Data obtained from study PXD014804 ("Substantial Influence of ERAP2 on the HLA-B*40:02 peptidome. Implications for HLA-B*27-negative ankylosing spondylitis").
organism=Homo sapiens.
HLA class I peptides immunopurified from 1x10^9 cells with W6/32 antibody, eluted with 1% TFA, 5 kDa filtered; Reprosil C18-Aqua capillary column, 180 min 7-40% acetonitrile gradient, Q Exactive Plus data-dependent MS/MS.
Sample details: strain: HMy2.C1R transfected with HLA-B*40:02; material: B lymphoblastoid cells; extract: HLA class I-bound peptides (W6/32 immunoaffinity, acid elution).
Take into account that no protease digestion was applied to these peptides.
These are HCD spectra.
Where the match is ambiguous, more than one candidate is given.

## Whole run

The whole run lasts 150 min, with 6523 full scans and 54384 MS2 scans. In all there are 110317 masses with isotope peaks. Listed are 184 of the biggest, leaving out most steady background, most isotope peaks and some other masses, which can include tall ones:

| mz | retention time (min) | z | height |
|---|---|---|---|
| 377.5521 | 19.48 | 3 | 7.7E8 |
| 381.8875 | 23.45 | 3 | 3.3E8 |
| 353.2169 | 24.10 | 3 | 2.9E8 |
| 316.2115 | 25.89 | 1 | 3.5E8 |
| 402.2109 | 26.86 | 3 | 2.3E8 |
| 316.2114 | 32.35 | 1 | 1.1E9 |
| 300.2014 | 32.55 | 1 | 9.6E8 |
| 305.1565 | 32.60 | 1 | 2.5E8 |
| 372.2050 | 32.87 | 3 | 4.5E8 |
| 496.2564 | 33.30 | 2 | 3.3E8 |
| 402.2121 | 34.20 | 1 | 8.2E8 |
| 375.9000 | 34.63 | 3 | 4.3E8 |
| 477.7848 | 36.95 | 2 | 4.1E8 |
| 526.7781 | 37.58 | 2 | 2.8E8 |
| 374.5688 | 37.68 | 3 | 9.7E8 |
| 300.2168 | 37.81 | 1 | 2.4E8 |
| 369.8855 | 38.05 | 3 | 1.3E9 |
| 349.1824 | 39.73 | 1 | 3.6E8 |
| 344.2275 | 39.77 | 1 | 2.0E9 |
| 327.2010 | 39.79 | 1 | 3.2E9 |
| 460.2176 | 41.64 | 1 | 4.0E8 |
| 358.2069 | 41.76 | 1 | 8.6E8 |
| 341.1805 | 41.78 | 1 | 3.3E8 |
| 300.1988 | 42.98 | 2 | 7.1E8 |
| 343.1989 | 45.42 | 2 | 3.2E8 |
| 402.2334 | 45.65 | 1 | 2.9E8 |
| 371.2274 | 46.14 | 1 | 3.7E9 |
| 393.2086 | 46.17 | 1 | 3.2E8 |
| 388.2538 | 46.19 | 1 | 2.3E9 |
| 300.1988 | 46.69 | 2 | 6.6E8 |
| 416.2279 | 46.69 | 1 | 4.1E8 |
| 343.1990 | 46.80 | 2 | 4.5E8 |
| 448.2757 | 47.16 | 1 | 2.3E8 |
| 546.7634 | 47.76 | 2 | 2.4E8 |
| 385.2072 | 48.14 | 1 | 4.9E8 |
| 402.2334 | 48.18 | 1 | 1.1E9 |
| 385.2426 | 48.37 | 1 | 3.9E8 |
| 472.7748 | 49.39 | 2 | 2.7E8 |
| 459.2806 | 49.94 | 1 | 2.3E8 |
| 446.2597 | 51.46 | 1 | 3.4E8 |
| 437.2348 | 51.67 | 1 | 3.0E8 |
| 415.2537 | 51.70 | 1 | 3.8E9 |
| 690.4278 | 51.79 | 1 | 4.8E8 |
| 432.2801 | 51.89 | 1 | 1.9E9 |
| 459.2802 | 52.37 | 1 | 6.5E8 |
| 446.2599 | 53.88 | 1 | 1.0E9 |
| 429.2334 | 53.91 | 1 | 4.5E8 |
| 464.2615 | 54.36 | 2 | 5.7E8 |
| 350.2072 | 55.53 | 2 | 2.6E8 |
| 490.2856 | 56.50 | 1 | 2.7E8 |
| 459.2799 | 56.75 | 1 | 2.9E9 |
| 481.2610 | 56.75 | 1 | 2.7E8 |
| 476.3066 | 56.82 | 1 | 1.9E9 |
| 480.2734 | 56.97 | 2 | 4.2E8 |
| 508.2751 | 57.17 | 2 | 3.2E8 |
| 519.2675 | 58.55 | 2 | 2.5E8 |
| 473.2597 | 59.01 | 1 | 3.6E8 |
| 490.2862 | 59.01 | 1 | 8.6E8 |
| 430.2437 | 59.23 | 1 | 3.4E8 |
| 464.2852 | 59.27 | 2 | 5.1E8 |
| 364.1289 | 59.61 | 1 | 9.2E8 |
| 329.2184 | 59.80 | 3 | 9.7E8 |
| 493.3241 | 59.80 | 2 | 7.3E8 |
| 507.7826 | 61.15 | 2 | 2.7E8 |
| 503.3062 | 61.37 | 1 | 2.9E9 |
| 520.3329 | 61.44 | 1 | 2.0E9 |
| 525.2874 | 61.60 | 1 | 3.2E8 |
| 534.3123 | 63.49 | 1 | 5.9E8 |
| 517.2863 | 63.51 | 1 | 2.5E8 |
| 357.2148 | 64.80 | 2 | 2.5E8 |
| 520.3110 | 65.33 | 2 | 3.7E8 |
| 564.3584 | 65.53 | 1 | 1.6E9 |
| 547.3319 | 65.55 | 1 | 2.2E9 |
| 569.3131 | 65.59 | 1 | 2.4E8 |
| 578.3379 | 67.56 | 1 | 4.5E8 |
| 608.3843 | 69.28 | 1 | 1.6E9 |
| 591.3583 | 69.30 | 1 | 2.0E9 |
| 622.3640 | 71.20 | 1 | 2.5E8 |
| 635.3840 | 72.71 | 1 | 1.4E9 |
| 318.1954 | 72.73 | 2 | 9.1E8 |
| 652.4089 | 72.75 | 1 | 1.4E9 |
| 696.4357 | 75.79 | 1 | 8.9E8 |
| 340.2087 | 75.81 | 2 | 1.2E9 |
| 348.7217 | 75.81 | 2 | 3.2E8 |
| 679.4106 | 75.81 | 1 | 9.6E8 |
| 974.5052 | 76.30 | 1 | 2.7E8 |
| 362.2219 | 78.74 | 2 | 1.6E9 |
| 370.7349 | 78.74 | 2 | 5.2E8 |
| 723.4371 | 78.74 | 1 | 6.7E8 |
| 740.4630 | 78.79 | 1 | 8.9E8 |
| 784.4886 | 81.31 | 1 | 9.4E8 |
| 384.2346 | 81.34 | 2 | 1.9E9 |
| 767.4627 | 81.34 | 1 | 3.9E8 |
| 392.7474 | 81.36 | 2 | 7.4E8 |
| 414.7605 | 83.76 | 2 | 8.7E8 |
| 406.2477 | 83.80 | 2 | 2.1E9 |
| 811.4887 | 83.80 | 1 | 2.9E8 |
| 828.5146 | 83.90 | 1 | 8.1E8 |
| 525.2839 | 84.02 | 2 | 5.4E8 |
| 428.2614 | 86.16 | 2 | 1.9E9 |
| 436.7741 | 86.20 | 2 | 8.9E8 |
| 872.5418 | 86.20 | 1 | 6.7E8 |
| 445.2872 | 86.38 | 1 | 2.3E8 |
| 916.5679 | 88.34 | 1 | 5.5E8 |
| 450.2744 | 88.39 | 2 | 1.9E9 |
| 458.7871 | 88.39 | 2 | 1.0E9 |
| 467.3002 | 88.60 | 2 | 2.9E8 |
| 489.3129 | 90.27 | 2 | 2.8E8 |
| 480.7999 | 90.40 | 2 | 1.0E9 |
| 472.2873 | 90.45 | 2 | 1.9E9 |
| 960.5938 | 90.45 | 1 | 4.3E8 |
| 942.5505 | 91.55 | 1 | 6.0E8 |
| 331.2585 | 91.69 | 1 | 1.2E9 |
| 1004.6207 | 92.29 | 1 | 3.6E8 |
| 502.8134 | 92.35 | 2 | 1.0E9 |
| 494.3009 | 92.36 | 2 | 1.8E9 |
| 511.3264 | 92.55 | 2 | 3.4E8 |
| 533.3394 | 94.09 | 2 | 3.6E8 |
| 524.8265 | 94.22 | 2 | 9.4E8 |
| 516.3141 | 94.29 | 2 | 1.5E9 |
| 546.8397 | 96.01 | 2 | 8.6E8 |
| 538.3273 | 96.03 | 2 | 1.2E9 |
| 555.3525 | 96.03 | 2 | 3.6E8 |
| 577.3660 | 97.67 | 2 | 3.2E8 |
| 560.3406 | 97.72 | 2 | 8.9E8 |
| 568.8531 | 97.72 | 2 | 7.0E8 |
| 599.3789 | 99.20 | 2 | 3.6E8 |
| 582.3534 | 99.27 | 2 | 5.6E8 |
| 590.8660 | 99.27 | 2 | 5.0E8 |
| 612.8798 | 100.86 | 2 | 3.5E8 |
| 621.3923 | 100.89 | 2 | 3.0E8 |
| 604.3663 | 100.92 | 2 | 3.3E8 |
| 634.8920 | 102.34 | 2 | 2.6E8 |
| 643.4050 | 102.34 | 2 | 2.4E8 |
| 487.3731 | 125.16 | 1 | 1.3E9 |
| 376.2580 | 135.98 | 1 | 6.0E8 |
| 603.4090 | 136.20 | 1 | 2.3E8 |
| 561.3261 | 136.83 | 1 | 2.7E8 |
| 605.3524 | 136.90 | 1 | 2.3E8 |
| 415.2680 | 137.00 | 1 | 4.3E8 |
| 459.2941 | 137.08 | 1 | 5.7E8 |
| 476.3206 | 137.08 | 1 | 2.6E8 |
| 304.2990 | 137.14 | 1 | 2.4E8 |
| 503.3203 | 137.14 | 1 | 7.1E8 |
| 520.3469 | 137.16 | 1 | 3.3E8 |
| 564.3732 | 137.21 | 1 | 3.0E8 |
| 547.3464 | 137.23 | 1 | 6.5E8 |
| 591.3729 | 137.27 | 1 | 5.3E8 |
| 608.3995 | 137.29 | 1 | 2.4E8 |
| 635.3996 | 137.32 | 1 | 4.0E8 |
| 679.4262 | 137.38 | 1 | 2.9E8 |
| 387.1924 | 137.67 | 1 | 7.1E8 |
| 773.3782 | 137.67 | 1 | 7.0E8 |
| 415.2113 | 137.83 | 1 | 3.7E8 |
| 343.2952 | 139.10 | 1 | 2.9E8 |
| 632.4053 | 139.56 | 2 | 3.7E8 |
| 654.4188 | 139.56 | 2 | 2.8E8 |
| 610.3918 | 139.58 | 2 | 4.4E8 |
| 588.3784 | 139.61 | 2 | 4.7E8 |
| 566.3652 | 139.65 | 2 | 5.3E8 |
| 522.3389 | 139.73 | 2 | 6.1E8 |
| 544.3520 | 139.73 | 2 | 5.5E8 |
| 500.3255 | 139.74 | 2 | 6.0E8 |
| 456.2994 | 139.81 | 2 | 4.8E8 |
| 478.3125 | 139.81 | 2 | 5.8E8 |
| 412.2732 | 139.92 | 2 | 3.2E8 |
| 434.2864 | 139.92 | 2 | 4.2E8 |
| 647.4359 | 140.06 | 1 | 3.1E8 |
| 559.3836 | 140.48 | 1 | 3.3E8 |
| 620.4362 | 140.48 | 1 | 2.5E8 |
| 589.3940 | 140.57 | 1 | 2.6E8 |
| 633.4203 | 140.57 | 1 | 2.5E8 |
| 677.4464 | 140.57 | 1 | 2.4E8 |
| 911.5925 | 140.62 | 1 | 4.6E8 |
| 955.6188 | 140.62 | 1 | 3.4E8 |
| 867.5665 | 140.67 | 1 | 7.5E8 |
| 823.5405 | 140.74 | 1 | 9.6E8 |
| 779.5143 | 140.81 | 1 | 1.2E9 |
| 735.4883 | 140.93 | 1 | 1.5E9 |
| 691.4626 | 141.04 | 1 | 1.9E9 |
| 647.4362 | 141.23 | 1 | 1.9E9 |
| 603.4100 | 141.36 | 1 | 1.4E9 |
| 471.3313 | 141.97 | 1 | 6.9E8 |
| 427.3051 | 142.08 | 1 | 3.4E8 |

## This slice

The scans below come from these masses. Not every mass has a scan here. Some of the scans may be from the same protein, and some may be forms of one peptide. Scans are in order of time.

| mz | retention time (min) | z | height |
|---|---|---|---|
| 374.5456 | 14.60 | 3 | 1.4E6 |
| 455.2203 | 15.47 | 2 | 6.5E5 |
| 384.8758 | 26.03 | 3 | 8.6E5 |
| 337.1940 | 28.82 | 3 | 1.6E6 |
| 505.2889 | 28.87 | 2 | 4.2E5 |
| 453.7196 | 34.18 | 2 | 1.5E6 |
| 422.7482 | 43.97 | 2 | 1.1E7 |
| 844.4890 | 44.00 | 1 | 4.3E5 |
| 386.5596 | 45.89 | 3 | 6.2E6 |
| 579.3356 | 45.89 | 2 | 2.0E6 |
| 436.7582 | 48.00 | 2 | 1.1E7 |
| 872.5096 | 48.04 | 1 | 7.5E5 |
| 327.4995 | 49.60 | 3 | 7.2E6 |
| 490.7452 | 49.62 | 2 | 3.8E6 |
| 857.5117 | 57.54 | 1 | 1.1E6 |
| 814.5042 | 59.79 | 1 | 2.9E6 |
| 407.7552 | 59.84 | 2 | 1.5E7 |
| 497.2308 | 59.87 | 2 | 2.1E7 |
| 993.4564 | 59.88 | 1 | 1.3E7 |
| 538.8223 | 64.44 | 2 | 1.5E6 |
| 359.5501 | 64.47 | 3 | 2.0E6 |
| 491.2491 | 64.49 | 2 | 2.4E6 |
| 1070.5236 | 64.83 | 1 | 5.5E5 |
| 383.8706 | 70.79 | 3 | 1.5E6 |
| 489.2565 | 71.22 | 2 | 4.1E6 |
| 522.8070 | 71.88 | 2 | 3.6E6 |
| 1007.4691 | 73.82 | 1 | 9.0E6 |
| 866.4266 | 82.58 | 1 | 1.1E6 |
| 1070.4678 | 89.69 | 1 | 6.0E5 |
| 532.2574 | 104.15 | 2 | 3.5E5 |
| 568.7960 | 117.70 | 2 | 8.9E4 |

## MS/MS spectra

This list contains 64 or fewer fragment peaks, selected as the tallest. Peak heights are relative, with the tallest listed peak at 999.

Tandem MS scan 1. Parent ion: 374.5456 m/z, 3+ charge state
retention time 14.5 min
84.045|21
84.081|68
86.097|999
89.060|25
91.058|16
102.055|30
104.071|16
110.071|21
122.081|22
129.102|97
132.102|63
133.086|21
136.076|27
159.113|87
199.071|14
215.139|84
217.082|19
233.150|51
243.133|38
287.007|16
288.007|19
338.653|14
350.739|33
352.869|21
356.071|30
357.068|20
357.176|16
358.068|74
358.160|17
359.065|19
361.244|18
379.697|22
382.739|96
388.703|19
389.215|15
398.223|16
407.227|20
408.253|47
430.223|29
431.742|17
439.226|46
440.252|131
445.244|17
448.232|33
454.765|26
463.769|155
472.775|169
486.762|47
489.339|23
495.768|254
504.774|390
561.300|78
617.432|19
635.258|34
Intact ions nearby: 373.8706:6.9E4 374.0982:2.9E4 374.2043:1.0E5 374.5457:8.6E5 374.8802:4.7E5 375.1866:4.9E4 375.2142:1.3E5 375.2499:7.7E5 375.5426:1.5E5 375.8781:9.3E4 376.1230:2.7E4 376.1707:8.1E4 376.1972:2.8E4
Peptide call: IEDM[Oxidation]KKKTL
Est. probability: 99%
Alternatives: none close
Protein: Dedicator of cytokinesis protein 8 (DOCK8, Q8NF50)
Peak assignments:
132.102 y_1
233.150 y_2
361.244 y_3
489.339 y_4
617.432 y_5
382.739 y_6(2+)
440.252 y_7(2+)
504.774 y_8(2+)
243.133 b_2
358.160 b_3
445.244 b_7(2+)
495.768 b_8(2+)
350.739 y_6-CH4SO(2+)
408.253 y_7-CH4SO(2+)
431.742 y_7-NH3(2+)
472.775 y_8-CH4SO(2+)
486.762 b_8-H2O(2+)
215.139 a_2
84.045 imm(E-H2O)
84.081 imm(K-NH3)
86.097 imm(L/I)
102.055 imm(E)

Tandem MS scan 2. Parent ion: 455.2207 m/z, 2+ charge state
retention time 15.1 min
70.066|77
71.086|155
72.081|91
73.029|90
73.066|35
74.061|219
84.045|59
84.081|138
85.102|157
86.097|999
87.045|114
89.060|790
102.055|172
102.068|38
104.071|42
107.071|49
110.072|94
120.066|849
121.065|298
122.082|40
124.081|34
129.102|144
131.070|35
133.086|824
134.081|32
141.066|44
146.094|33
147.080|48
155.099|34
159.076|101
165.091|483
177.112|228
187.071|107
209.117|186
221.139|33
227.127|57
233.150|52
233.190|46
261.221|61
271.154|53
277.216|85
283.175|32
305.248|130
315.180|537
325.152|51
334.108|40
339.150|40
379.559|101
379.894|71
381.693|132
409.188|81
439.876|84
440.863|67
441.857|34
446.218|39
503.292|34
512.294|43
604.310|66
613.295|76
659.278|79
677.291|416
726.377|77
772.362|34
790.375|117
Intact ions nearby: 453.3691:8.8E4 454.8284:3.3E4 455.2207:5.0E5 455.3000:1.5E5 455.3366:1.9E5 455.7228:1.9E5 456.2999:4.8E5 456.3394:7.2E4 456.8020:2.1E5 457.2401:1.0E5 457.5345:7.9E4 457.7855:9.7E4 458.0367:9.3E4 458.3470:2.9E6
Peptide call: GEM[Oxidation]KGSAIT
Est. probability: 75%
Alternatives: GTVNGM[Oxidation]TIT, 5%; none of these, 20%
Protein: Large ribosomal subunit protein uL14 (RPL23, P62829), if the peptide is right
Peak assignments, assuming the first:
120.066 y_1
233.150 y_2
187.071 b_2
334.108 b_3
677.291 b_7
339.150 b_7(2+)
790.375 b_8
102.055 y_1-H2O
613.295 b_7-CH4SO
659.278 b_7-H2O
726.377 b_8-CH4SO
772.362 b_8-H2O
159.076 a_2
446.218 p-H2O(2+)
74.061 imm(T)
84.045 imm(E-H2O)
84.081 imm(K-NH3)
86.097 imm(L/I)

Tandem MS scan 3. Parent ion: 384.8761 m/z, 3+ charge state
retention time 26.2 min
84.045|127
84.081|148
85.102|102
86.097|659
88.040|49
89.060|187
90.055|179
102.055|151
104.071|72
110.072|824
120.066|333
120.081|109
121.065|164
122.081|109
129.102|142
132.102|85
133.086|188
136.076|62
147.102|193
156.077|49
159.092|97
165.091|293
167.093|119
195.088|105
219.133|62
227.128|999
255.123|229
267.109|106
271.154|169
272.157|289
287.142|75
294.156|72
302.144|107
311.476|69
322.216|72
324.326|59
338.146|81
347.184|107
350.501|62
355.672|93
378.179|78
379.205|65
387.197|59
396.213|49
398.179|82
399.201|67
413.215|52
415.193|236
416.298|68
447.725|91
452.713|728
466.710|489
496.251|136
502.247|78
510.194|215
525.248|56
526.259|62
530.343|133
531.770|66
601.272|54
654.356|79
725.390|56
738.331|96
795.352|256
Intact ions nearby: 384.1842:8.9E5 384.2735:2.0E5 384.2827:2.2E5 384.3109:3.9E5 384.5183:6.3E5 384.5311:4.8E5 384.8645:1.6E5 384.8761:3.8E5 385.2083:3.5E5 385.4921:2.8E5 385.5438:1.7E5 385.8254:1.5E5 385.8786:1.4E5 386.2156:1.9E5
Peptide call: HEQDLNKRL
Est. probability: 99%
Alternatives: none close
Protein: Protein FAM184A (FAM184A, Q8NB25)
Peak assignments:
132.102 y_1
416.298 y_3
530.343 y_4
322.216 y_5(2+)
267.109 b_2
510.194 b_4
84.045 imm(E-H2O)
84.081 imm(K-NH3)
86.097 imm(L/I)
88.040 imm(D)
102.055 imm(E)
110.072 imm(H)
Probable co-eluting peptide: REEWHGHVT (3+, m/z 384.19): y_1 120.066, y_2 219.133, y_4 413.215, b_3 415.193, b_4 601.272, b_5 738.331, b_6 795.352

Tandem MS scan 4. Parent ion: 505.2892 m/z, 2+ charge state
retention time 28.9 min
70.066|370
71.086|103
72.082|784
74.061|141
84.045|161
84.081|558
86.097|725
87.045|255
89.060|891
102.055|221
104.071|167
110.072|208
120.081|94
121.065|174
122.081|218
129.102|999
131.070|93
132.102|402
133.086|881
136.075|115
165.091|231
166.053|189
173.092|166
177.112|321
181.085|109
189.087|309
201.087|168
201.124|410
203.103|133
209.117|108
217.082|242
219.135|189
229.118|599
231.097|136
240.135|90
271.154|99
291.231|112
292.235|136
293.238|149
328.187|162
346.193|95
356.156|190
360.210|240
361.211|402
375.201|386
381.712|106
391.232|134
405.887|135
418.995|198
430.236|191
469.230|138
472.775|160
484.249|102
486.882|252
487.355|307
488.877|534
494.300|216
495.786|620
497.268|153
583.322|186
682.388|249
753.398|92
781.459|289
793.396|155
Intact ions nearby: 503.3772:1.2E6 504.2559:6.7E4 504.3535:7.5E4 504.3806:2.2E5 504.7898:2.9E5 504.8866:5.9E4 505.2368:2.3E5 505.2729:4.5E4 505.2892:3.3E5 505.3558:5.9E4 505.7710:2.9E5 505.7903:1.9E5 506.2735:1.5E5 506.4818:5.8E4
Peptide call: VEVVVKHEA
Est. probability: 99%
Alternatives: none close
Protein: Poly [ADP-ribose] polymerase tankyrase-2 (TNKS2, Q9H2K2)
Peak assignments:
356.156 y_3
484.249 y_4
583.322 y_5
682.388 y_6
781.459 y_7
391.232 y_7(2+)
229.118 b_2
328.187 b_3
201.087 y_2-H2O
201.124 a_2
72.082 imm(V)
84.045 imm(E-H2O)
84.081 imm(K-NH3)
102.055 imm(E)
110.072 imm(H)

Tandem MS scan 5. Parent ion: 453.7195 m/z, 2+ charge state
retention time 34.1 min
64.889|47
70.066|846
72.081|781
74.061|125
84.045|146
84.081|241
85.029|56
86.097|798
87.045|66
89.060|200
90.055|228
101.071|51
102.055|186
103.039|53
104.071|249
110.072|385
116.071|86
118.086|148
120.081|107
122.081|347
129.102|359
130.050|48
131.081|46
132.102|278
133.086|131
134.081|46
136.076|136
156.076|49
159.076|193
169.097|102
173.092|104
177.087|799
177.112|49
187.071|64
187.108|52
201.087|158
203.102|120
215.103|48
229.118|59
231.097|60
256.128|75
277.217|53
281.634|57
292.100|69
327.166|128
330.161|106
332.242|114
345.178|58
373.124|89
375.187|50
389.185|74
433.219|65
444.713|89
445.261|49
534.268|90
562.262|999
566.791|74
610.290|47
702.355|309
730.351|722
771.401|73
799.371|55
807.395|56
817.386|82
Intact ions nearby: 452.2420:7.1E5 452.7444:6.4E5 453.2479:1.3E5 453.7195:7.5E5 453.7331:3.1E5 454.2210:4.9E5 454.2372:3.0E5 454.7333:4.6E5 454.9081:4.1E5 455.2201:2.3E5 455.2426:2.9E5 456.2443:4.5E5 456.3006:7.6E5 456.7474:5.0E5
Peptide call: REFEPASA
Est. probability: 95%
Alternatives: none close
Protein: Ubiquitin carboxyl-terminal hydrolase 39 (USP39, Q53GS9)
Peak assignments:
90.055 y_1
177.087 y_2
345.178 y_4
433.219 b_3
562.262 b_4
281.634 b_4(2+)
330.161 b_5(2+)
730.351 b_6
817.386 b_7
159.076 y_2-H2O
327.166 y_4-H2O
799.371 b_7-H2O
534.268 a_4
702.355 a_6
444.713 p-H2O(2+)
256.128 int. PAS
70.066 imm(P)
84.045 imm(E-H2O)
102.055 imm(E)
120.081 imm(F)

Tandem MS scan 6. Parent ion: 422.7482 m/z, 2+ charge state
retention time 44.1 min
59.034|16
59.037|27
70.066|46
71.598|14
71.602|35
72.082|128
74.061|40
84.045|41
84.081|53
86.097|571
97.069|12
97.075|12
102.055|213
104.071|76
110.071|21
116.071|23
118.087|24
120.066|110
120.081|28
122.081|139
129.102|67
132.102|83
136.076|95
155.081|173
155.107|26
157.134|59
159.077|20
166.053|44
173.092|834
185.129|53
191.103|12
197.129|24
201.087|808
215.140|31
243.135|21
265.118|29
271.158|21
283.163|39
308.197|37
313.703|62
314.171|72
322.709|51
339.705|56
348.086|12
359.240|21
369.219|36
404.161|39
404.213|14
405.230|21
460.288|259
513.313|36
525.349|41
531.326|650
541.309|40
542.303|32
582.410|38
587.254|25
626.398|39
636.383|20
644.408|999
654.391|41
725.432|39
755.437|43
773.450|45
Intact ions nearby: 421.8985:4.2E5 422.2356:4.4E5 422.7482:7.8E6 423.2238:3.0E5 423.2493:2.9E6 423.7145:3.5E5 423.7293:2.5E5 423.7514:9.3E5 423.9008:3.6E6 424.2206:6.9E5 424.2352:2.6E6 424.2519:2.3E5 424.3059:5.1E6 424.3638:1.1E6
Peptide call: AELARIAT
Est. probability: 99%
Alternatives: none close
Protein: Perilipin-3 (PLIN3, O60664)
Peak assignments:
120.066 y_1
191.103 y_2
460.288 y_4
531.326 y_5
644.408 y_6
322.709 y_6(2+)
773.450 y_7
201.087 b_2
314.171 b_3
541.309 b_5
271.158 b_5(2+)
654.391 b_6
725.432 b_7
102.055 y_1-H2O
513.313 y_5-H2O
626.398 y_6-H2O
313.703 y_6-H2O(2+)
755.437 y_7-H2O
636.383 b_6-H2O
173.092 a_2
157.134 int. LA-CO
185.129 int. LA
215.140 int. EL-CO
243.135 int. EL
74.061 imm(T)
84.045 imm(E-H2O)
86.097 imm(L/I)

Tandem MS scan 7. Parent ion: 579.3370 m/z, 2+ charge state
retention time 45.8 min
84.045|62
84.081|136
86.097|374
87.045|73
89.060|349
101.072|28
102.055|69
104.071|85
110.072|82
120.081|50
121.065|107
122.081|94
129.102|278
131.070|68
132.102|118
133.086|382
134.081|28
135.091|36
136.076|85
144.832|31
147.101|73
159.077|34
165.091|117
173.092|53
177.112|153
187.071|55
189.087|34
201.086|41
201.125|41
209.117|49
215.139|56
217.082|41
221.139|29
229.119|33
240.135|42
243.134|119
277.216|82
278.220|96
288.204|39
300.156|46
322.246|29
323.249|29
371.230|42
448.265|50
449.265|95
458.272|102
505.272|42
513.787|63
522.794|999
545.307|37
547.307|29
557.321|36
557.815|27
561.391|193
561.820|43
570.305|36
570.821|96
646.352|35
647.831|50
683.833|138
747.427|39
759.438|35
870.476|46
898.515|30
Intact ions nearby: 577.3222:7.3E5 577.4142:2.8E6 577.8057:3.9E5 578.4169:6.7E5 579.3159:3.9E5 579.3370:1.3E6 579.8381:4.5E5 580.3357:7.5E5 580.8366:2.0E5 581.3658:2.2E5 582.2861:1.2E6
Peptide call: LERLTQERI
Est. probability: 99%
Alternatives: none close
Protein: von Hippel-Lindau disease tumor suppressor (VHL, P40337)
Peak assignments:
132.102 y_1
288.204 y_2
545.307 y_4
646.352 y_5
759.438 y_6
458.272 y_7(2+)
522.794 y_8(2+)
243.134 b_2
870.476 b_7
513.787 b_8(2+)
898.515 y_7-NH3
449.265 y_7-H2O(2+)
505.272 b_8-NH3(2+)
215.139 a_2
570.821 p-NH3(2+)
84.045 imm(E-H2O)
86.097 imm(L/I)
101.072 imm(Q)
102.055 imm(E)

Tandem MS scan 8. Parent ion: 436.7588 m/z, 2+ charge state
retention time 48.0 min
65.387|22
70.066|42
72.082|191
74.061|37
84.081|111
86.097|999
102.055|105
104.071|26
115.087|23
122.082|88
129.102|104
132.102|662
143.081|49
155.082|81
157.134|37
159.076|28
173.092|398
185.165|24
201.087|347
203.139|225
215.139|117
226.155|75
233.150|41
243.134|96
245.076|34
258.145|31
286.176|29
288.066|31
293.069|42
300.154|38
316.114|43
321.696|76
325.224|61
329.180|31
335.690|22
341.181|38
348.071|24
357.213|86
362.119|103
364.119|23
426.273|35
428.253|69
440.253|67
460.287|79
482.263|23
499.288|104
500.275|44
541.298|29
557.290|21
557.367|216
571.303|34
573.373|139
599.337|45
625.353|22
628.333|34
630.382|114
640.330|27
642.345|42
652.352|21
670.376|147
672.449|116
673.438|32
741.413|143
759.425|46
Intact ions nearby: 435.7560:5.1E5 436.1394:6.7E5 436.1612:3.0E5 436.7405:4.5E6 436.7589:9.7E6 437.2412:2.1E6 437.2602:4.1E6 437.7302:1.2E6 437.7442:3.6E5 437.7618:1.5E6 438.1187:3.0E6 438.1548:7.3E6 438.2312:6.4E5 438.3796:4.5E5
Peptide call: LEKEVAAL
Est. probability: 99%
Alternatives: none close
Protein: X-ray repair cross-complementing protein 6 (XRCC6, P12956)
Peak assignments:
132.102 y_1
203.139 y_2
630.382 y_6
759.425 y_7
243.134 b_2
500.275 b_4
599.337 b_5
670.376 b_6
335.690 b_6(2+)
741.413 b_7
482.263 b_4-H2O
215.139 a_2
115.087 int. AA-CO
143.081 int. AA
258.145 int. EK
300.154 int. EVA
357.213 int. KEV
428.253 int. KEVA
72.082 imm(V)
84.081 imm(K-NH3)
86.097 imm(L/I)
102.055 imm(E)

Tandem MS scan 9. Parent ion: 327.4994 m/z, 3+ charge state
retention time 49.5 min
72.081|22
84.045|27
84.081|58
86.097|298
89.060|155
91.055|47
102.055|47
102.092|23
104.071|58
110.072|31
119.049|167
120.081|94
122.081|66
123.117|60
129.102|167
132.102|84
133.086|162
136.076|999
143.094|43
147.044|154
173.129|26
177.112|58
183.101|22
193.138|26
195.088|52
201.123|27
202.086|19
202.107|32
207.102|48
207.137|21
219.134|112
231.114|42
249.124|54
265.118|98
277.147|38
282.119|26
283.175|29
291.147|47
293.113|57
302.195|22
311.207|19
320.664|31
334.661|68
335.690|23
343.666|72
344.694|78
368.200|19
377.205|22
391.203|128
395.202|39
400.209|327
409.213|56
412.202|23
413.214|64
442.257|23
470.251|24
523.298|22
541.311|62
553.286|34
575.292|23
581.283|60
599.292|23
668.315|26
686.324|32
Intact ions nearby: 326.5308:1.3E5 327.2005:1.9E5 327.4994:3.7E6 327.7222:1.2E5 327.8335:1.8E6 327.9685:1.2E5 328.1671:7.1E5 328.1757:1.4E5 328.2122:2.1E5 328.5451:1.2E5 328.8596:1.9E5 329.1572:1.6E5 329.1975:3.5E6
Peptide call: YEFKGHSL
Est. probability: 99%
Alternatives: none close
Protein: Poly [ADP-ribose] polymerase tankyrase-2 (TNKS2, Q9H2K2) (or a close relative)
Peak assignments:
132.102 y_1
219.134 y_2
413.214 y_4
541.311 y_5
344.694 y_6(2+)
409.213 y_7(2+)
293.113 b_2
201.123 y_2-H2O
395.202 y_4-H2O
523.298 y_5-H2O
335.690 y_6-H2O(2+)
400.209 y_7-H2O(2+)
265.118 a_2
195.088 int. GH
282.119 int. GHS
470.251 int. FKGH
84.045 imm(E-H2O)
84.081 imm(K-NH3)
86.097 imm(L/I)
102.055 imm(E)
110.072 imm(H)
120.081 imm(F)
136.076 imm(Y)

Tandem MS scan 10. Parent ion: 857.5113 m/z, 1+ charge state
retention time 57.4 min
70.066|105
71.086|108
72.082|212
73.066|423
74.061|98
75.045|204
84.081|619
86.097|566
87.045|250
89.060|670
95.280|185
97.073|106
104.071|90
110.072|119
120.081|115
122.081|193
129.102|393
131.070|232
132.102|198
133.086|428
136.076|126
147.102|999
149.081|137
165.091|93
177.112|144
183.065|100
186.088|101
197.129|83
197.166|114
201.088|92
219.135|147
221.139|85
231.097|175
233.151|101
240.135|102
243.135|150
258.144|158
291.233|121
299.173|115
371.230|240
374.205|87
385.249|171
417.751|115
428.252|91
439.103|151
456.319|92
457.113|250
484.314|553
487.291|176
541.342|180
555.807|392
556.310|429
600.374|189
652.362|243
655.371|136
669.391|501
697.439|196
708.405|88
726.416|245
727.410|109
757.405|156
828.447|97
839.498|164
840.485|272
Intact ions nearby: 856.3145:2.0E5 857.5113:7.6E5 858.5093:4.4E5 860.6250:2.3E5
Peptide call: KELLGQGI
Est. probability: 65%
Alternatives: KELLGQGL, 35%
Protein: Eukaryotic translation initiation factor 3 subunit C-like protein (EIF3CL, B5ME19) (or a close relative)
Peak assignments, assuming the first:
132.102 y_1
374.205 y_4
487.291 y_5
600.374 y_6
258.144 b_2
371.230 b_3
484.314 b_4
541.342 b_5
669.391 b_6
726.416 b_7
299.173 y_3-H2O
652.362 b_6-NH3
708.405 b_7-H2O
456.319 a_4
839.498 p-H2O
840.485 p-NH3
84.081 imm(K-NH3)
86.097 imm(L/I)

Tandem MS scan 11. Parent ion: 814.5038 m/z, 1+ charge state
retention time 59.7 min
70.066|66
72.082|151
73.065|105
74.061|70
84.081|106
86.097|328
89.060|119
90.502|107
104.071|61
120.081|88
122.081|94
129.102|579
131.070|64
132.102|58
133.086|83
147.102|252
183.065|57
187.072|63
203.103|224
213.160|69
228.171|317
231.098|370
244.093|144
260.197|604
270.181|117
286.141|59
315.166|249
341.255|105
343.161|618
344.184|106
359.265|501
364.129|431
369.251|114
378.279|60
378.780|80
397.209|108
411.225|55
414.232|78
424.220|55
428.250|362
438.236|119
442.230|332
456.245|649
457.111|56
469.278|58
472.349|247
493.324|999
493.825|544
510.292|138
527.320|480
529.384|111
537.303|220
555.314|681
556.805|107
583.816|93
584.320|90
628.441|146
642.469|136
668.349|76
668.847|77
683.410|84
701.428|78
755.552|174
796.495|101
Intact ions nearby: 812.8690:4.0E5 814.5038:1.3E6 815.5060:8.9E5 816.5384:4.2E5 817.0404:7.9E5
Peptide call: GEGVIVKI
Est. probability: 98%
Alternatives: none close
Protein: Eukaryotic translation initiation factor 3 subunit C-like protein (EIF3CL, B5ME19) (or a close relative)
Peak assignments:
132.102 y_1
260.197 y_2
359.265 y_3
472.349 y_4
628.441 y_6
187.072 b_2
244.093 b_3
343.161 b_4
456.245 b_5
555.314 b_6
683.410 b_7
341.255 y_3-H2O
438.236 b_5-H2O
537.303 b_6-H2O
315.166 a_4
428.250 a_5
527.320 a_6
796.495 p-H2O
270.181 int. GVI
286.141 int. EGV
369.251 int. GVIV
72.082 imm(V)
84.081 imm(K-NH3)
86.097 imm(L/I)

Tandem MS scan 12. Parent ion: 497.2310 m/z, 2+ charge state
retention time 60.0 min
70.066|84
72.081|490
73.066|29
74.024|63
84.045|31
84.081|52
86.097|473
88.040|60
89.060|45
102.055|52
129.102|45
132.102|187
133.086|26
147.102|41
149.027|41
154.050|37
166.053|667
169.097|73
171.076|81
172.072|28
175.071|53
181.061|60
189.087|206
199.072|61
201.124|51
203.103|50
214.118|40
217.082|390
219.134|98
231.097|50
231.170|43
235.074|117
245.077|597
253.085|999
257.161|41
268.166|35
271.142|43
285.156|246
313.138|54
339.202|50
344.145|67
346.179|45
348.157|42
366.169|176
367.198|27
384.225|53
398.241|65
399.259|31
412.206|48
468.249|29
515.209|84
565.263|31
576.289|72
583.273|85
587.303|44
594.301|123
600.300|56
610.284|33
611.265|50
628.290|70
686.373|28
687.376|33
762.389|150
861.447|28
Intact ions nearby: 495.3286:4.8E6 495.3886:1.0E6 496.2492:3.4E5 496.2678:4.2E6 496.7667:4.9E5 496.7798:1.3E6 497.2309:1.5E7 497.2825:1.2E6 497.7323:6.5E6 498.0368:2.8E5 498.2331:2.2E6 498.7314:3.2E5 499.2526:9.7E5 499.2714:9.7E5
Peptide call: DEVNGLISM[Oxidation]
Est. probability: 99%
Alternatives: none close
Protein: 116 kDa U5 small nuclear ribonucleoprotein component (EFTUD2, Q15029)
Peak assignments:
166.053 y_1
253.085 y_2
366.169 y_3
245.077 b_2
344.145 b_3
515.209 b_5
628.290 b_6
189.087 y_2-CH4SO
235.074 y_2-H2O
348.157 y_3-H2O
610.284 b_6-H2O
611.265 b_6-NH3
88.040 a_1
217.082 a_2
600.300 a_6
172.072 int. NG
201.124 int. IS
214.118 int. VN
271.142 int. VNG
285.156 int. NGL
384.225 int. VNGL
398.241 int. NGLI
72.081 imm(V)
84.045 imm(E-H2O)
86.097 imm(L/I)
102.055 imm(E)

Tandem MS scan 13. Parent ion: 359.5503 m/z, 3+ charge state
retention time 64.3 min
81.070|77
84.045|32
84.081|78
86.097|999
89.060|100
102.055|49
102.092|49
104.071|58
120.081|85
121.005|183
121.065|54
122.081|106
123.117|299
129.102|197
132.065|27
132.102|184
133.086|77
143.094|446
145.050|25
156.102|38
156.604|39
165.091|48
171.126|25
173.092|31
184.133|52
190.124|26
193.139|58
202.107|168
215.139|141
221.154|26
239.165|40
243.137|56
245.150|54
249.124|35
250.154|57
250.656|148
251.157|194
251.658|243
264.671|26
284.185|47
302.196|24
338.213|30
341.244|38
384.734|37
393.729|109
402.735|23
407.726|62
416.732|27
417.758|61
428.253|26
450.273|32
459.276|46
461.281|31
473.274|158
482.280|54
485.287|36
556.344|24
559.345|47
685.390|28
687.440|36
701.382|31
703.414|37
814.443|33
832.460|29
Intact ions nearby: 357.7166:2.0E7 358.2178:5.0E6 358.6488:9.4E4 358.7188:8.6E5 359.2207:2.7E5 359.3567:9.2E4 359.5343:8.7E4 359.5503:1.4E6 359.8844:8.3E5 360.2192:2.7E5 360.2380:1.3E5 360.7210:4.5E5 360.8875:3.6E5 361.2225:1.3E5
Peptide call: LEFKGKEIL
Est. probability: 99%
Alternatives: none close
Protein: Protein FAM184A (FAM184A, Q8NB25)
Peak assignments:
132.102 y_1
559.345 y_5
687.440 y_6
417.758 y_7(2+)
482.280 y_8(2+)
243.137 b_2
703.414 b_6
832.460 b_7
416.732 b_7(2+)
473.274 b_8(2+)
814.443 b_7-H2O
407.726 b_7-H2O(2+)
215.139 a_2
428.253 int. GKEI
84.045 imm(E-H2O)
84.081 imm(K-NH3)
86.097 imm(L/I)
102.055 imm(E)
120.081 imm(F)

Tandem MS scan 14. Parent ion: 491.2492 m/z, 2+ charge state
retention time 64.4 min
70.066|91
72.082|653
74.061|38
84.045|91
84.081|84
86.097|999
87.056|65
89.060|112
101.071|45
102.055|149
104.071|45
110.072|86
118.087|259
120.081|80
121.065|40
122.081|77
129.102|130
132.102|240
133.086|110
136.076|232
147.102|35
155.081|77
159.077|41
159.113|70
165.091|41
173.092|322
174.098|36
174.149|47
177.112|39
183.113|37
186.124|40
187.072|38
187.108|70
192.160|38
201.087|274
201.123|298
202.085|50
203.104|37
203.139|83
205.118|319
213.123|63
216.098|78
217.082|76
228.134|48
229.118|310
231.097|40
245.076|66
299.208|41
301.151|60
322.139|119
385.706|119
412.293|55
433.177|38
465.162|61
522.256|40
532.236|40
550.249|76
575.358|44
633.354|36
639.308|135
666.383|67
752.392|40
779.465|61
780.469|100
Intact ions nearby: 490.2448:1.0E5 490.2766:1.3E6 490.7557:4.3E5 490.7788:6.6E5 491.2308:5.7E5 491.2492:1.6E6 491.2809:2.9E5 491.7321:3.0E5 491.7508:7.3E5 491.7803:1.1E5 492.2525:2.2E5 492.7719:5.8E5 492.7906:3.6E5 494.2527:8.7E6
Peptide call: VETGYLNSV
Est. probability: 95%
Alternatives: none close
Protein: Protein transport protein Sec24A (SEC24A, O95486)
Peak assignments:
118.087 y_1
205.118 y_2
229.118 b_2
550.249 b_5
187.108 y_2-H2O
301.151 y_3-H2O
532.236 b_5-H2O
201.123 a_2
522.256 a_5
159.077 int. TG
203.104 int. ET-CO
228.134 int. LN
231.097 int. ET
322.139 int. TGY
72.082 imm(V)
74.061 imm(T)
84.045 imm(E-H2O)
86.097 imm(L/I)
87.056 imm(N)
102.055 imm(E)
136.076 imm(Y)

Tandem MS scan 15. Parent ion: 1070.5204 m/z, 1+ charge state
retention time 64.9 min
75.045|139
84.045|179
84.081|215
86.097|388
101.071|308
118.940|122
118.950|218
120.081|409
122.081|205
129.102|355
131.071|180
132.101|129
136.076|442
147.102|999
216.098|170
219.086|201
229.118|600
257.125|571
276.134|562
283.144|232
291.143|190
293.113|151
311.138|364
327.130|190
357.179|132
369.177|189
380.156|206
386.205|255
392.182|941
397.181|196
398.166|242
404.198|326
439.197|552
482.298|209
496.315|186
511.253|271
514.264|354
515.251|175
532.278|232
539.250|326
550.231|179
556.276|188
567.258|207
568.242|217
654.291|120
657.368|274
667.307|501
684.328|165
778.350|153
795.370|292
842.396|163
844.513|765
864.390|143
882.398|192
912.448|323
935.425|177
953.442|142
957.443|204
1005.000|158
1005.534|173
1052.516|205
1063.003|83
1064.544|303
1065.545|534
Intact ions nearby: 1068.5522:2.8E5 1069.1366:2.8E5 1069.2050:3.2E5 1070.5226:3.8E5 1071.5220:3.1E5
Peptide call: VEYFQQSAV
Est. probability: 99%
Alternatives: none close
Protein: E3 SUMO-protein ligase ZBED1 (ZBED1, O96006)
Peak assignments:
532.278 y_5
842.396 y_7
229.118 b_2
392.182 b_3
539.250 b_4
667.307 b_5
795.370 b_6
882.398 b_7
953.442 b_8
386.205 y_4-H2O
514.264 y_5-H2O
515.251 y_5-NH3
778.350 b_6-NH3
864.390 b_7-H2O
935.425 b_8-H2O
511.253 a_4
1052.516 p-H2O
439.197 int. YFQ
567.258 int. YFQQ
568.242 int. EYFQ
84.045 imm(E-H2O)
101.071 imm(Q)
120.081 imm(F)
136.076 imm(Y)

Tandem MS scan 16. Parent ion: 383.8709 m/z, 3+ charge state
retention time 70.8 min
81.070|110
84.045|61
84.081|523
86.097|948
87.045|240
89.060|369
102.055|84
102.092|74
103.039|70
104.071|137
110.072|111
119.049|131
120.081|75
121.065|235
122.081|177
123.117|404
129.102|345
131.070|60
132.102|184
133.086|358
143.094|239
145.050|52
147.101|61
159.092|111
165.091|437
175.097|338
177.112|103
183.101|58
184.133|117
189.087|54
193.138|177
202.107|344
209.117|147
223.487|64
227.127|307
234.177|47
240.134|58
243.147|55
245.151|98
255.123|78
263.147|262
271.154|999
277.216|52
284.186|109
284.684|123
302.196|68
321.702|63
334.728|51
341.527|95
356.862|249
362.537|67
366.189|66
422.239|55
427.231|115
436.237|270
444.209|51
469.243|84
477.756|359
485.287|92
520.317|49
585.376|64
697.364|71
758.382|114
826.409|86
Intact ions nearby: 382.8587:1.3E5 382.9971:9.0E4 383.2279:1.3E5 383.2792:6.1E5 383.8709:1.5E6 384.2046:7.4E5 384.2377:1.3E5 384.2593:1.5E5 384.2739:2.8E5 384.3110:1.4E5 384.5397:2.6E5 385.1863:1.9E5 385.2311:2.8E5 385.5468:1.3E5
Peptide call: KEGEWKIM[Oxidation]L
Est. probability: 99%
Alternatives: none close
Protein: Syntaxin-binding protein 3 (STXBP3, O00186)
Peak assignments:
132.102 y_1
520.317 y_4
444.209 b_4
758.382 b_6
436.237 b_7(2+)
240.134 b_2-H2O
121.065 b_2-NH3(2+)
427.231 b_7-H2O(2+)
362.537 p-CH4SO(3+)
84.045 imm(E-H2O)
84.081 imm(K-NH3)
86.097 imm(L/I)
102.055 imm(E)
159.092 imm(W)

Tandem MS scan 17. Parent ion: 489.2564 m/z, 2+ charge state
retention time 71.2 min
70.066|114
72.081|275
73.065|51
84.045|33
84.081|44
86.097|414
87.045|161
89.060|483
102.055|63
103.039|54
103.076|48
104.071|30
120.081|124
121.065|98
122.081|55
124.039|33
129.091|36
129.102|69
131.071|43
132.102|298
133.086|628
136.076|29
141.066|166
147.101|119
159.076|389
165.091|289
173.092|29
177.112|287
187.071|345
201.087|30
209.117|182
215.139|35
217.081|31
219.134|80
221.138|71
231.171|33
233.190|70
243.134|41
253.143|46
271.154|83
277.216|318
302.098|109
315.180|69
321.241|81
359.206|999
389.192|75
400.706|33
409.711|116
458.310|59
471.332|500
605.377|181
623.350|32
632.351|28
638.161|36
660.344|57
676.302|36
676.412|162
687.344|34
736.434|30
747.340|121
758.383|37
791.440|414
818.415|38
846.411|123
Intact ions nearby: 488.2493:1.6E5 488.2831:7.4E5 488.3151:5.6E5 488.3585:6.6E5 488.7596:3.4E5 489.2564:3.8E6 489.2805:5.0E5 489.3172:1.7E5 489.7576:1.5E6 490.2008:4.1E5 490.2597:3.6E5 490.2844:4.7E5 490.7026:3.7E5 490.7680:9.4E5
Peptide call: GEDAFRAVL
Est. probability: 99%
Alternatives: none close
Protein: Probable helicase with zinc finger domain (HELZ, P42694)
Peak assignments:
132.102 y_1
231.171 y_2
458.310 y_4
605.377 y_5
676.412 y_6
791.440 y_7
187.071 b_2
302.098 b_3
676.302 b_6
747.340 b_7
846.411 b_8
159.076 a_2
818.415 a_8
72.081 imm(V)
84.045 imm(E-H2O)
86.097 imm(L/I)
102.055 imm(E)
120.081 imm(F)

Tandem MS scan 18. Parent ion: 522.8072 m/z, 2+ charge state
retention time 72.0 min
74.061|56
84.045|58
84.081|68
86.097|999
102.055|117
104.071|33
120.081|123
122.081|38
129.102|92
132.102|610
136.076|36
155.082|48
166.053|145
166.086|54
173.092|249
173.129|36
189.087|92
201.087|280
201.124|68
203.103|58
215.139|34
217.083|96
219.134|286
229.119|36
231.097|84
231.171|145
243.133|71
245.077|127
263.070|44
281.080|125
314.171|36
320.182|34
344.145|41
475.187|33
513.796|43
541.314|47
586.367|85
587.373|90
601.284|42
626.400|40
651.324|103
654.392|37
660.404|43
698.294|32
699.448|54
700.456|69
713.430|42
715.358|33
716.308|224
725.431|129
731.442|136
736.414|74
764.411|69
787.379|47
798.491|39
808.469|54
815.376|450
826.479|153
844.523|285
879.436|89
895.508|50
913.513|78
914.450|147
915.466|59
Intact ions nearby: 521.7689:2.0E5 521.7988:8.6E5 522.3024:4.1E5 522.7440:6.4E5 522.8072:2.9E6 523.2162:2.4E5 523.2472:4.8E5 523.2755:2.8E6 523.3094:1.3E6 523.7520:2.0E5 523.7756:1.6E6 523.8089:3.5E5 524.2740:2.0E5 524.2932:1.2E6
Compared with scan 6, this peptide measures about 200.12 Da heavier. Recurring here: that scan's b_2, b_3, b_5, b_6 and b_7. Shifted by that mass: that scan's y_1 to 320.182 (y_3 here), y_4 to 660.404 (y_6 here), y_5 to 731.442 (y_7 here), y_6 to 844.523 (y_8 here).
Peptide call: AELARIATSL
Est. probability: 99%
Alternatives: none close
Protein: Perilipin-3 (PLIN3, O60664)
Peak assignments:
132.102 y_1
219.134 y_2
320.182 y_3
660.404 y_6
731.442 y_7
844.523 y_8
201.087 b_2
314.171 b_3
541.314 b_5
654.392 b_6
725.431 b_7
826.479 b_8
913.513 b_9
201.124 y_2-H2O
713.430 y_7-H2O
808.469 b_8-H2O
895.508 b_9-H2O
173.092 a_2
626.400 a_6
513.796 p-H2O(2+)
189.087 int. TS
215.139 int. EL-CO
243.133 int. EL
74.061 imm(T)
84.045 imm(E-H2O)
86.097 imm(L/I)
102.055 imm(E)

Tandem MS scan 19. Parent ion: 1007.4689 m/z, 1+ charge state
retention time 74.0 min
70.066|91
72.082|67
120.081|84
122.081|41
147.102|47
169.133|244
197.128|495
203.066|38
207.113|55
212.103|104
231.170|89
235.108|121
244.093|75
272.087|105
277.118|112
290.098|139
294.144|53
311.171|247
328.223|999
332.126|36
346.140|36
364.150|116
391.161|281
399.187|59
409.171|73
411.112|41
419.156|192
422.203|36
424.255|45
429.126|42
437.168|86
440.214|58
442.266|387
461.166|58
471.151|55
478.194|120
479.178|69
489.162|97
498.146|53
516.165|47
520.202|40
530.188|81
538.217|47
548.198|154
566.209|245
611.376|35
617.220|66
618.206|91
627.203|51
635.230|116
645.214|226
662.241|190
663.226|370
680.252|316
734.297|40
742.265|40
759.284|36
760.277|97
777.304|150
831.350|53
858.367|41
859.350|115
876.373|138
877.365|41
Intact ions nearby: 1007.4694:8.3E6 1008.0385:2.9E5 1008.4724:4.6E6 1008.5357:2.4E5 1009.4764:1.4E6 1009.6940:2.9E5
Peptide call: SDSFENPVL
Est. probability: 99%
Alternatives: none close
Protein: X-ray repair cross-complementing protein 6 (XRCC6, P12956)
Peak assignments:
231.170 y_2
328.223 y_3
442.266 y_4
203.066 b_2
290.098 b_3
437.168 b_4
566.209 b_5
680.252 b_6
777.304 b_7
876.373 b_8
424.255 y_4-H2O
419.156 b_4-H2O
548.198 b_5-H2O
662.241 b_6-H2O
663.226 b_6-NH3
760.277 b_7-NH3
858.367 b_8-H2O
859.350 b_8-NH3
409.171 a_4
538.217 a_5
169.133 int. PV-CO
197.128 int. PV
207.113 int. SF-CO
212.103 int. NP
235.108 int. SF
244.093 int. EN
277.118 int. FE
311.171 int. NPV
346.140 int. SFE-H2O
364.150 int. SFE
391.161 int. FEN
440.214 int. ENPV
478.194 int. SFEN
479.178 int. DSFE
70.066 imm(P)
72.082 imm(V)
120.081 imm(F)

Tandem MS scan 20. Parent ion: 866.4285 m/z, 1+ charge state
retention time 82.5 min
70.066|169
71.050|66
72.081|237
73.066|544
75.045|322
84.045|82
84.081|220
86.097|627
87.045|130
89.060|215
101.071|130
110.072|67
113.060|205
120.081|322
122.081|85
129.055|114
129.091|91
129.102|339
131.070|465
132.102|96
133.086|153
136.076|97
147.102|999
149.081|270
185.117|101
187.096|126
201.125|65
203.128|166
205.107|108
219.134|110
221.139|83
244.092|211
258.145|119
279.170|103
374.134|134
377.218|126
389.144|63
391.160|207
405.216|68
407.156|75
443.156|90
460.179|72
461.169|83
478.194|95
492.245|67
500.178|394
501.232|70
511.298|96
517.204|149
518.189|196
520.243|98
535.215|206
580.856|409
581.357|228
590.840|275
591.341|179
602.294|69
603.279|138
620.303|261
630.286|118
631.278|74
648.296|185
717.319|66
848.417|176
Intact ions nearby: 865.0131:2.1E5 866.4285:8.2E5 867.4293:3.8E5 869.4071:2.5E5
Peptide call: QDFSGISL
Est. probability: 99%
Alternatives: none close
Protein: E3 ubiquitin-protein ligase UBR2 (UBR2, Q8IWV8)
Peak assignments:
132.102 y_1
219.134 y_2
244.092 b_2
391.160 b_3
478.194 b_4
535.215 b_5
648.296 b_6
201.125 y_2-H2O
460.179 b_4-H2O
461.169 b_4-NH3
517.204 b_5-H2O
518.189 b_5-NH3
630.286 b_6-H2O
631.278 b_6-NH3
717.319 b_7-H2O
101.071 a_1
620.303 a_6
848.417 p-H2O
258.145 int. SGI
405.216 int. FSGI
407.156 int. DFSG
84.045 imm(Q-NH3)
86.097 imm(L/I)
120.081 imm(F)

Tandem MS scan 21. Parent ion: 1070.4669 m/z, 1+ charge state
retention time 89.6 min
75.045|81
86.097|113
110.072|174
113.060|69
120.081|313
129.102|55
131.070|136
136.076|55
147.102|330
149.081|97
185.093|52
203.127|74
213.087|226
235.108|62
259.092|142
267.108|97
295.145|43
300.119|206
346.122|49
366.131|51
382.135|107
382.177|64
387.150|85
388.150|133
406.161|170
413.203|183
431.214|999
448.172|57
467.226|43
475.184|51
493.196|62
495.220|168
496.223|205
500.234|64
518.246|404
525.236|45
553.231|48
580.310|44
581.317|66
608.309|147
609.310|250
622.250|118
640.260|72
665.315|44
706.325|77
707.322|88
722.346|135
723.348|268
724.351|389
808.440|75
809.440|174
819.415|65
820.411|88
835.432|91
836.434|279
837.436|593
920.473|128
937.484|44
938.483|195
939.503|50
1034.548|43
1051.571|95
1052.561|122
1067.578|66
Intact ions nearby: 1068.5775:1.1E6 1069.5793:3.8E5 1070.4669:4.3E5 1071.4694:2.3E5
Peptide call: EEFFSPDSL
Est. probability: 99%
Alternatives: none close
Protein: Zinc finger and BTB domain-containing protein 5 (ZBTB5, O15062)
Peak assignments:
431.214 y_4
518.246 y_5
665.315 y_6
259.092 b_2
406.161 b_3
553.231 b_4
640.260 b_5
413.203 y_4-H2O
500.234 y_5-H2O
622.250 b_5-H2O
525.236 a_4
300.119 int. SPD
382.177 int. FFS
387.150 int. SPDS
86.097 imm(L/I)
120.081 imm(F)

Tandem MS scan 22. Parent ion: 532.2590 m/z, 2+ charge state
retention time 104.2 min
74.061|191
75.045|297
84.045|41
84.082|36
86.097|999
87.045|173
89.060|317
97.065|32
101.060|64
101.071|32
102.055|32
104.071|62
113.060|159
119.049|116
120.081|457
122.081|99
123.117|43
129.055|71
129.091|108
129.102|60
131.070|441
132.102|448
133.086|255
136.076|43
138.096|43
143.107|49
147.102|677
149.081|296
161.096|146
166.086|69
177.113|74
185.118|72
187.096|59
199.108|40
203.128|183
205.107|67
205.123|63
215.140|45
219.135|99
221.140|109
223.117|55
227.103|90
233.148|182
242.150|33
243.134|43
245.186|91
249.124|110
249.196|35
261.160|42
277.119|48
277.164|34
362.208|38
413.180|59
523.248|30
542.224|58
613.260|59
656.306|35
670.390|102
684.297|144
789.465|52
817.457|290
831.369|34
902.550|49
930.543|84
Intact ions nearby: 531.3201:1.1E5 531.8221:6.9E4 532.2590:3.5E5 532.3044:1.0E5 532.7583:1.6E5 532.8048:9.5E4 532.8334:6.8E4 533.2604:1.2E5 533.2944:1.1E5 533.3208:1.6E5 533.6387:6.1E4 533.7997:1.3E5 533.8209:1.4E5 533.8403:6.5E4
Peptide call: PEWEAAFTL
Est. probability: 99%
Alternatives: none close
Protein: E3 ubiquitin-protein ligase UBR2 (UBR2, Q8IWV8)
Peak assignments:
132.102 y_1
233.148 y_2
227.103 b_2
413.180 b_3
542.224 b_4
613.260 b_5
684.297 b_6
831.369 b_7
215.140 y_2-H2O
362.208 y_3-H2O
199.108 a_2
656.306 a_6
523.248 p-H2O(2+)
74.061 imm(T)
84.045 imm(E-H2O)
86.097 imm(L/I)
102.055 imm(E)
120.081 imm(F)

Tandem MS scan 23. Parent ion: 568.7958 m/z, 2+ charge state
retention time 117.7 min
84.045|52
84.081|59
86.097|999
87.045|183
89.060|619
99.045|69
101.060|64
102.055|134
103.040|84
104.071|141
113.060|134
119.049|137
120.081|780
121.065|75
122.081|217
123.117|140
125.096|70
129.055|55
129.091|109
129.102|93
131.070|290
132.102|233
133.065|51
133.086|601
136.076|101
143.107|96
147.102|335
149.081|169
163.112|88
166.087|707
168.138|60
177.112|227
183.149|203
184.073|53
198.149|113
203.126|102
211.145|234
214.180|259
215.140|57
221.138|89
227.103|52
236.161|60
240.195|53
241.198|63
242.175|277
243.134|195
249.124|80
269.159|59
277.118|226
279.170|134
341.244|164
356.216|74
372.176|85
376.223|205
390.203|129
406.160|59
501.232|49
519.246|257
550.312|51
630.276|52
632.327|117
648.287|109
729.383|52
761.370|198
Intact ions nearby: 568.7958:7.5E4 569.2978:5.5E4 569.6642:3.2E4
Peptide call: FEIEIEPLF
Est. probability: 75%
Alternatives: FEIEIEPIF, 25%
Protein: Dedicator of cytokinesis protein 8 (DOCK8, Q8NF50) (or a close relative)
Peak assignments, assuming the first:
166.087 y_1
279.170 y_2
376.223 y_3
277.118 b_2
390.203 b_3
519.246 b_4
632.327 b_5
761.370 b_6
729.383 y_6-H2O
501.232 b_4-H2O
249.124 a_2
356.216 int. IEI
372.176 int. EIE
84.045 imm(E-H2O)
86.097 imm(L/I)
102.055 imm(E)
120.081 imm(F)

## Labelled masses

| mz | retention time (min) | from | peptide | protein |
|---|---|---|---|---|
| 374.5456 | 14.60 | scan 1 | IEDM[Oxidation]KKKTL | DOCK8 |
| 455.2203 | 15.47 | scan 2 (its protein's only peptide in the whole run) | GEM[Oxidation]KGSAIT (uncertain) | RPL23, if the peptide is right (rests on one peptide) |
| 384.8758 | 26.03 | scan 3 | HEQDLNKRL | FAM184A |
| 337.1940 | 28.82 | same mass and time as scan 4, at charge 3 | VEVVVKHEA | TNKS2 |
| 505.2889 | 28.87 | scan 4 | VEVVVKHEA | TNKS2 |
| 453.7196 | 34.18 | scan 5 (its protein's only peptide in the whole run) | REFEPASA | USP39 (rests on one peptide) |
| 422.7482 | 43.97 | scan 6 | AELARIAT | PLIN3 |
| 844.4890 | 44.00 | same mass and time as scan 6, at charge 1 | AELARIAT | PLIN3 |
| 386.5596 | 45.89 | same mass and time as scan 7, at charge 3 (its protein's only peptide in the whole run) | LERLTQERI | VHL (rests on one peptide) |
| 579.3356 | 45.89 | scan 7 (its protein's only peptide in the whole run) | LERLTQERI | VHL (rests on one peptide) |
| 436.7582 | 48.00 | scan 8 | LEKEVAAL | XRCC6 |
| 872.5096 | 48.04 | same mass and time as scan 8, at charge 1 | LEKEVAAL | XRCC6 |
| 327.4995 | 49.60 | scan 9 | YEFKGHSL | TNKS2 (or a close relative) |
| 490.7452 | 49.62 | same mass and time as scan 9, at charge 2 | YEFKGHSL | TNKS2 (or a close relative) |
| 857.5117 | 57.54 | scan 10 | KELLGQGI (I or L uncertain) | EIF3CL (or a close relative) |
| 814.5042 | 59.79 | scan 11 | GEGVIVKI | EIF3CL (or a close relative) |
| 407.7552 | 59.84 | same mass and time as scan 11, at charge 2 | GEGVIVKI | EIF3CL (or a close relative) |
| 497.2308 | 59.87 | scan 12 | DEVNGLISM[Oxidation] | EFTUD2 |
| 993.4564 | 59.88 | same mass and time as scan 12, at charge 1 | DEVNGLISM[Oxidation] | EFTUD2 |
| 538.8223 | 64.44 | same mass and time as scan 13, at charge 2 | LEFKGKEIL | FAM184A |
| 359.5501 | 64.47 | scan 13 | LEFKGKEIL | FAM184A |
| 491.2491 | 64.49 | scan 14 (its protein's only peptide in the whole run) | VETGYLNSV | SEC24A (rests on one peptide) |
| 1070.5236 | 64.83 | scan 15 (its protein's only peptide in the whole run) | VEYFQQSAV | ZBED1 (rests on one peptide) |
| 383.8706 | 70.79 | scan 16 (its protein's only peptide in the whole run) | KEGEWKIM[Oxidation]L | STXBP3 (rests on one peptide) |
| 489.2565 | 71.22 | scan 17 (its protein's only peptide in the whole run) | GEDAFRAVL | HELZ (rests on one peptide) |
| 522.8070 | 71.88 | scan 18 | AELARIATSL | PLIN3 |
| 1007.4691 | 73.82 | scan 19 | SDSFENPVL | XRCC6 |
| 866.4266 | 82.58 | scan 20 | QDFSGISL | UBR2 |
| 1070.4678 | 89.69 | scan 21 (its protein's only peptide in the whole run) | EEFFSPDSL | ZBTB5 (rests on one peptide) |
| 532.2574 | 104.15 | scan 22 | PEWEAAFTL | UBR2 |
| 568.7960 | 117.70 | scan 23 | FEIEIEPLF (I or L uncertain) | DOCK8 (or a close relative) |

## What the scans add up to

- Scans 1 and 23: 2 peptides of Dedicator of cytokinesis protein 8 (DOCK8, Q8NF50). These scans cover residues 277-285 and 1949-1957 of its 2099 residues. 1 of the peptides could also come from a close relative.
- Scans 3 and 13: 2 peptides of Protein FAM184A (FAM184A, Q8NB25). These scans cover residues 904-912 and 925-933 of its 1140 residues.
- Scans 4 and 9: 2 peptides of Poly [ADP-ribose] polymerase tankyrase-2 (TNKS2, Q9H2K2). These scans cover residues 328-335 and 416-424 of its 1166 residues. 1 of the peptides could also come from a close relative.
- Scans 6 and 18: 2 peptides of Perilipin-3 (PLIN3, O60664). These scans cover residues 209-218 of its 434 residues.
- Scans 8 and 19: 2 peptides of X-ray repair cross-complementing protein 6 (XRCC6, P12956). These scans cover residues 390-397 and 475-483 of its 609 residues.
- Scans 10 and 11: 2 peptides of Eukaryotic translation initiation factor 3 subunit C-like protein (EIF3CL, B5ME19). These scans cover residues 368-375 and 644-651 of its 914 residues. Each could also come from a close relative.
- Scans 20 and 22: 2 peptides of E3 ubiquitin-protein ligase UBR2 (UBR2, Q8IWV8). These scans cover residues 532-540 and 1430-1437 of its 1755 residues.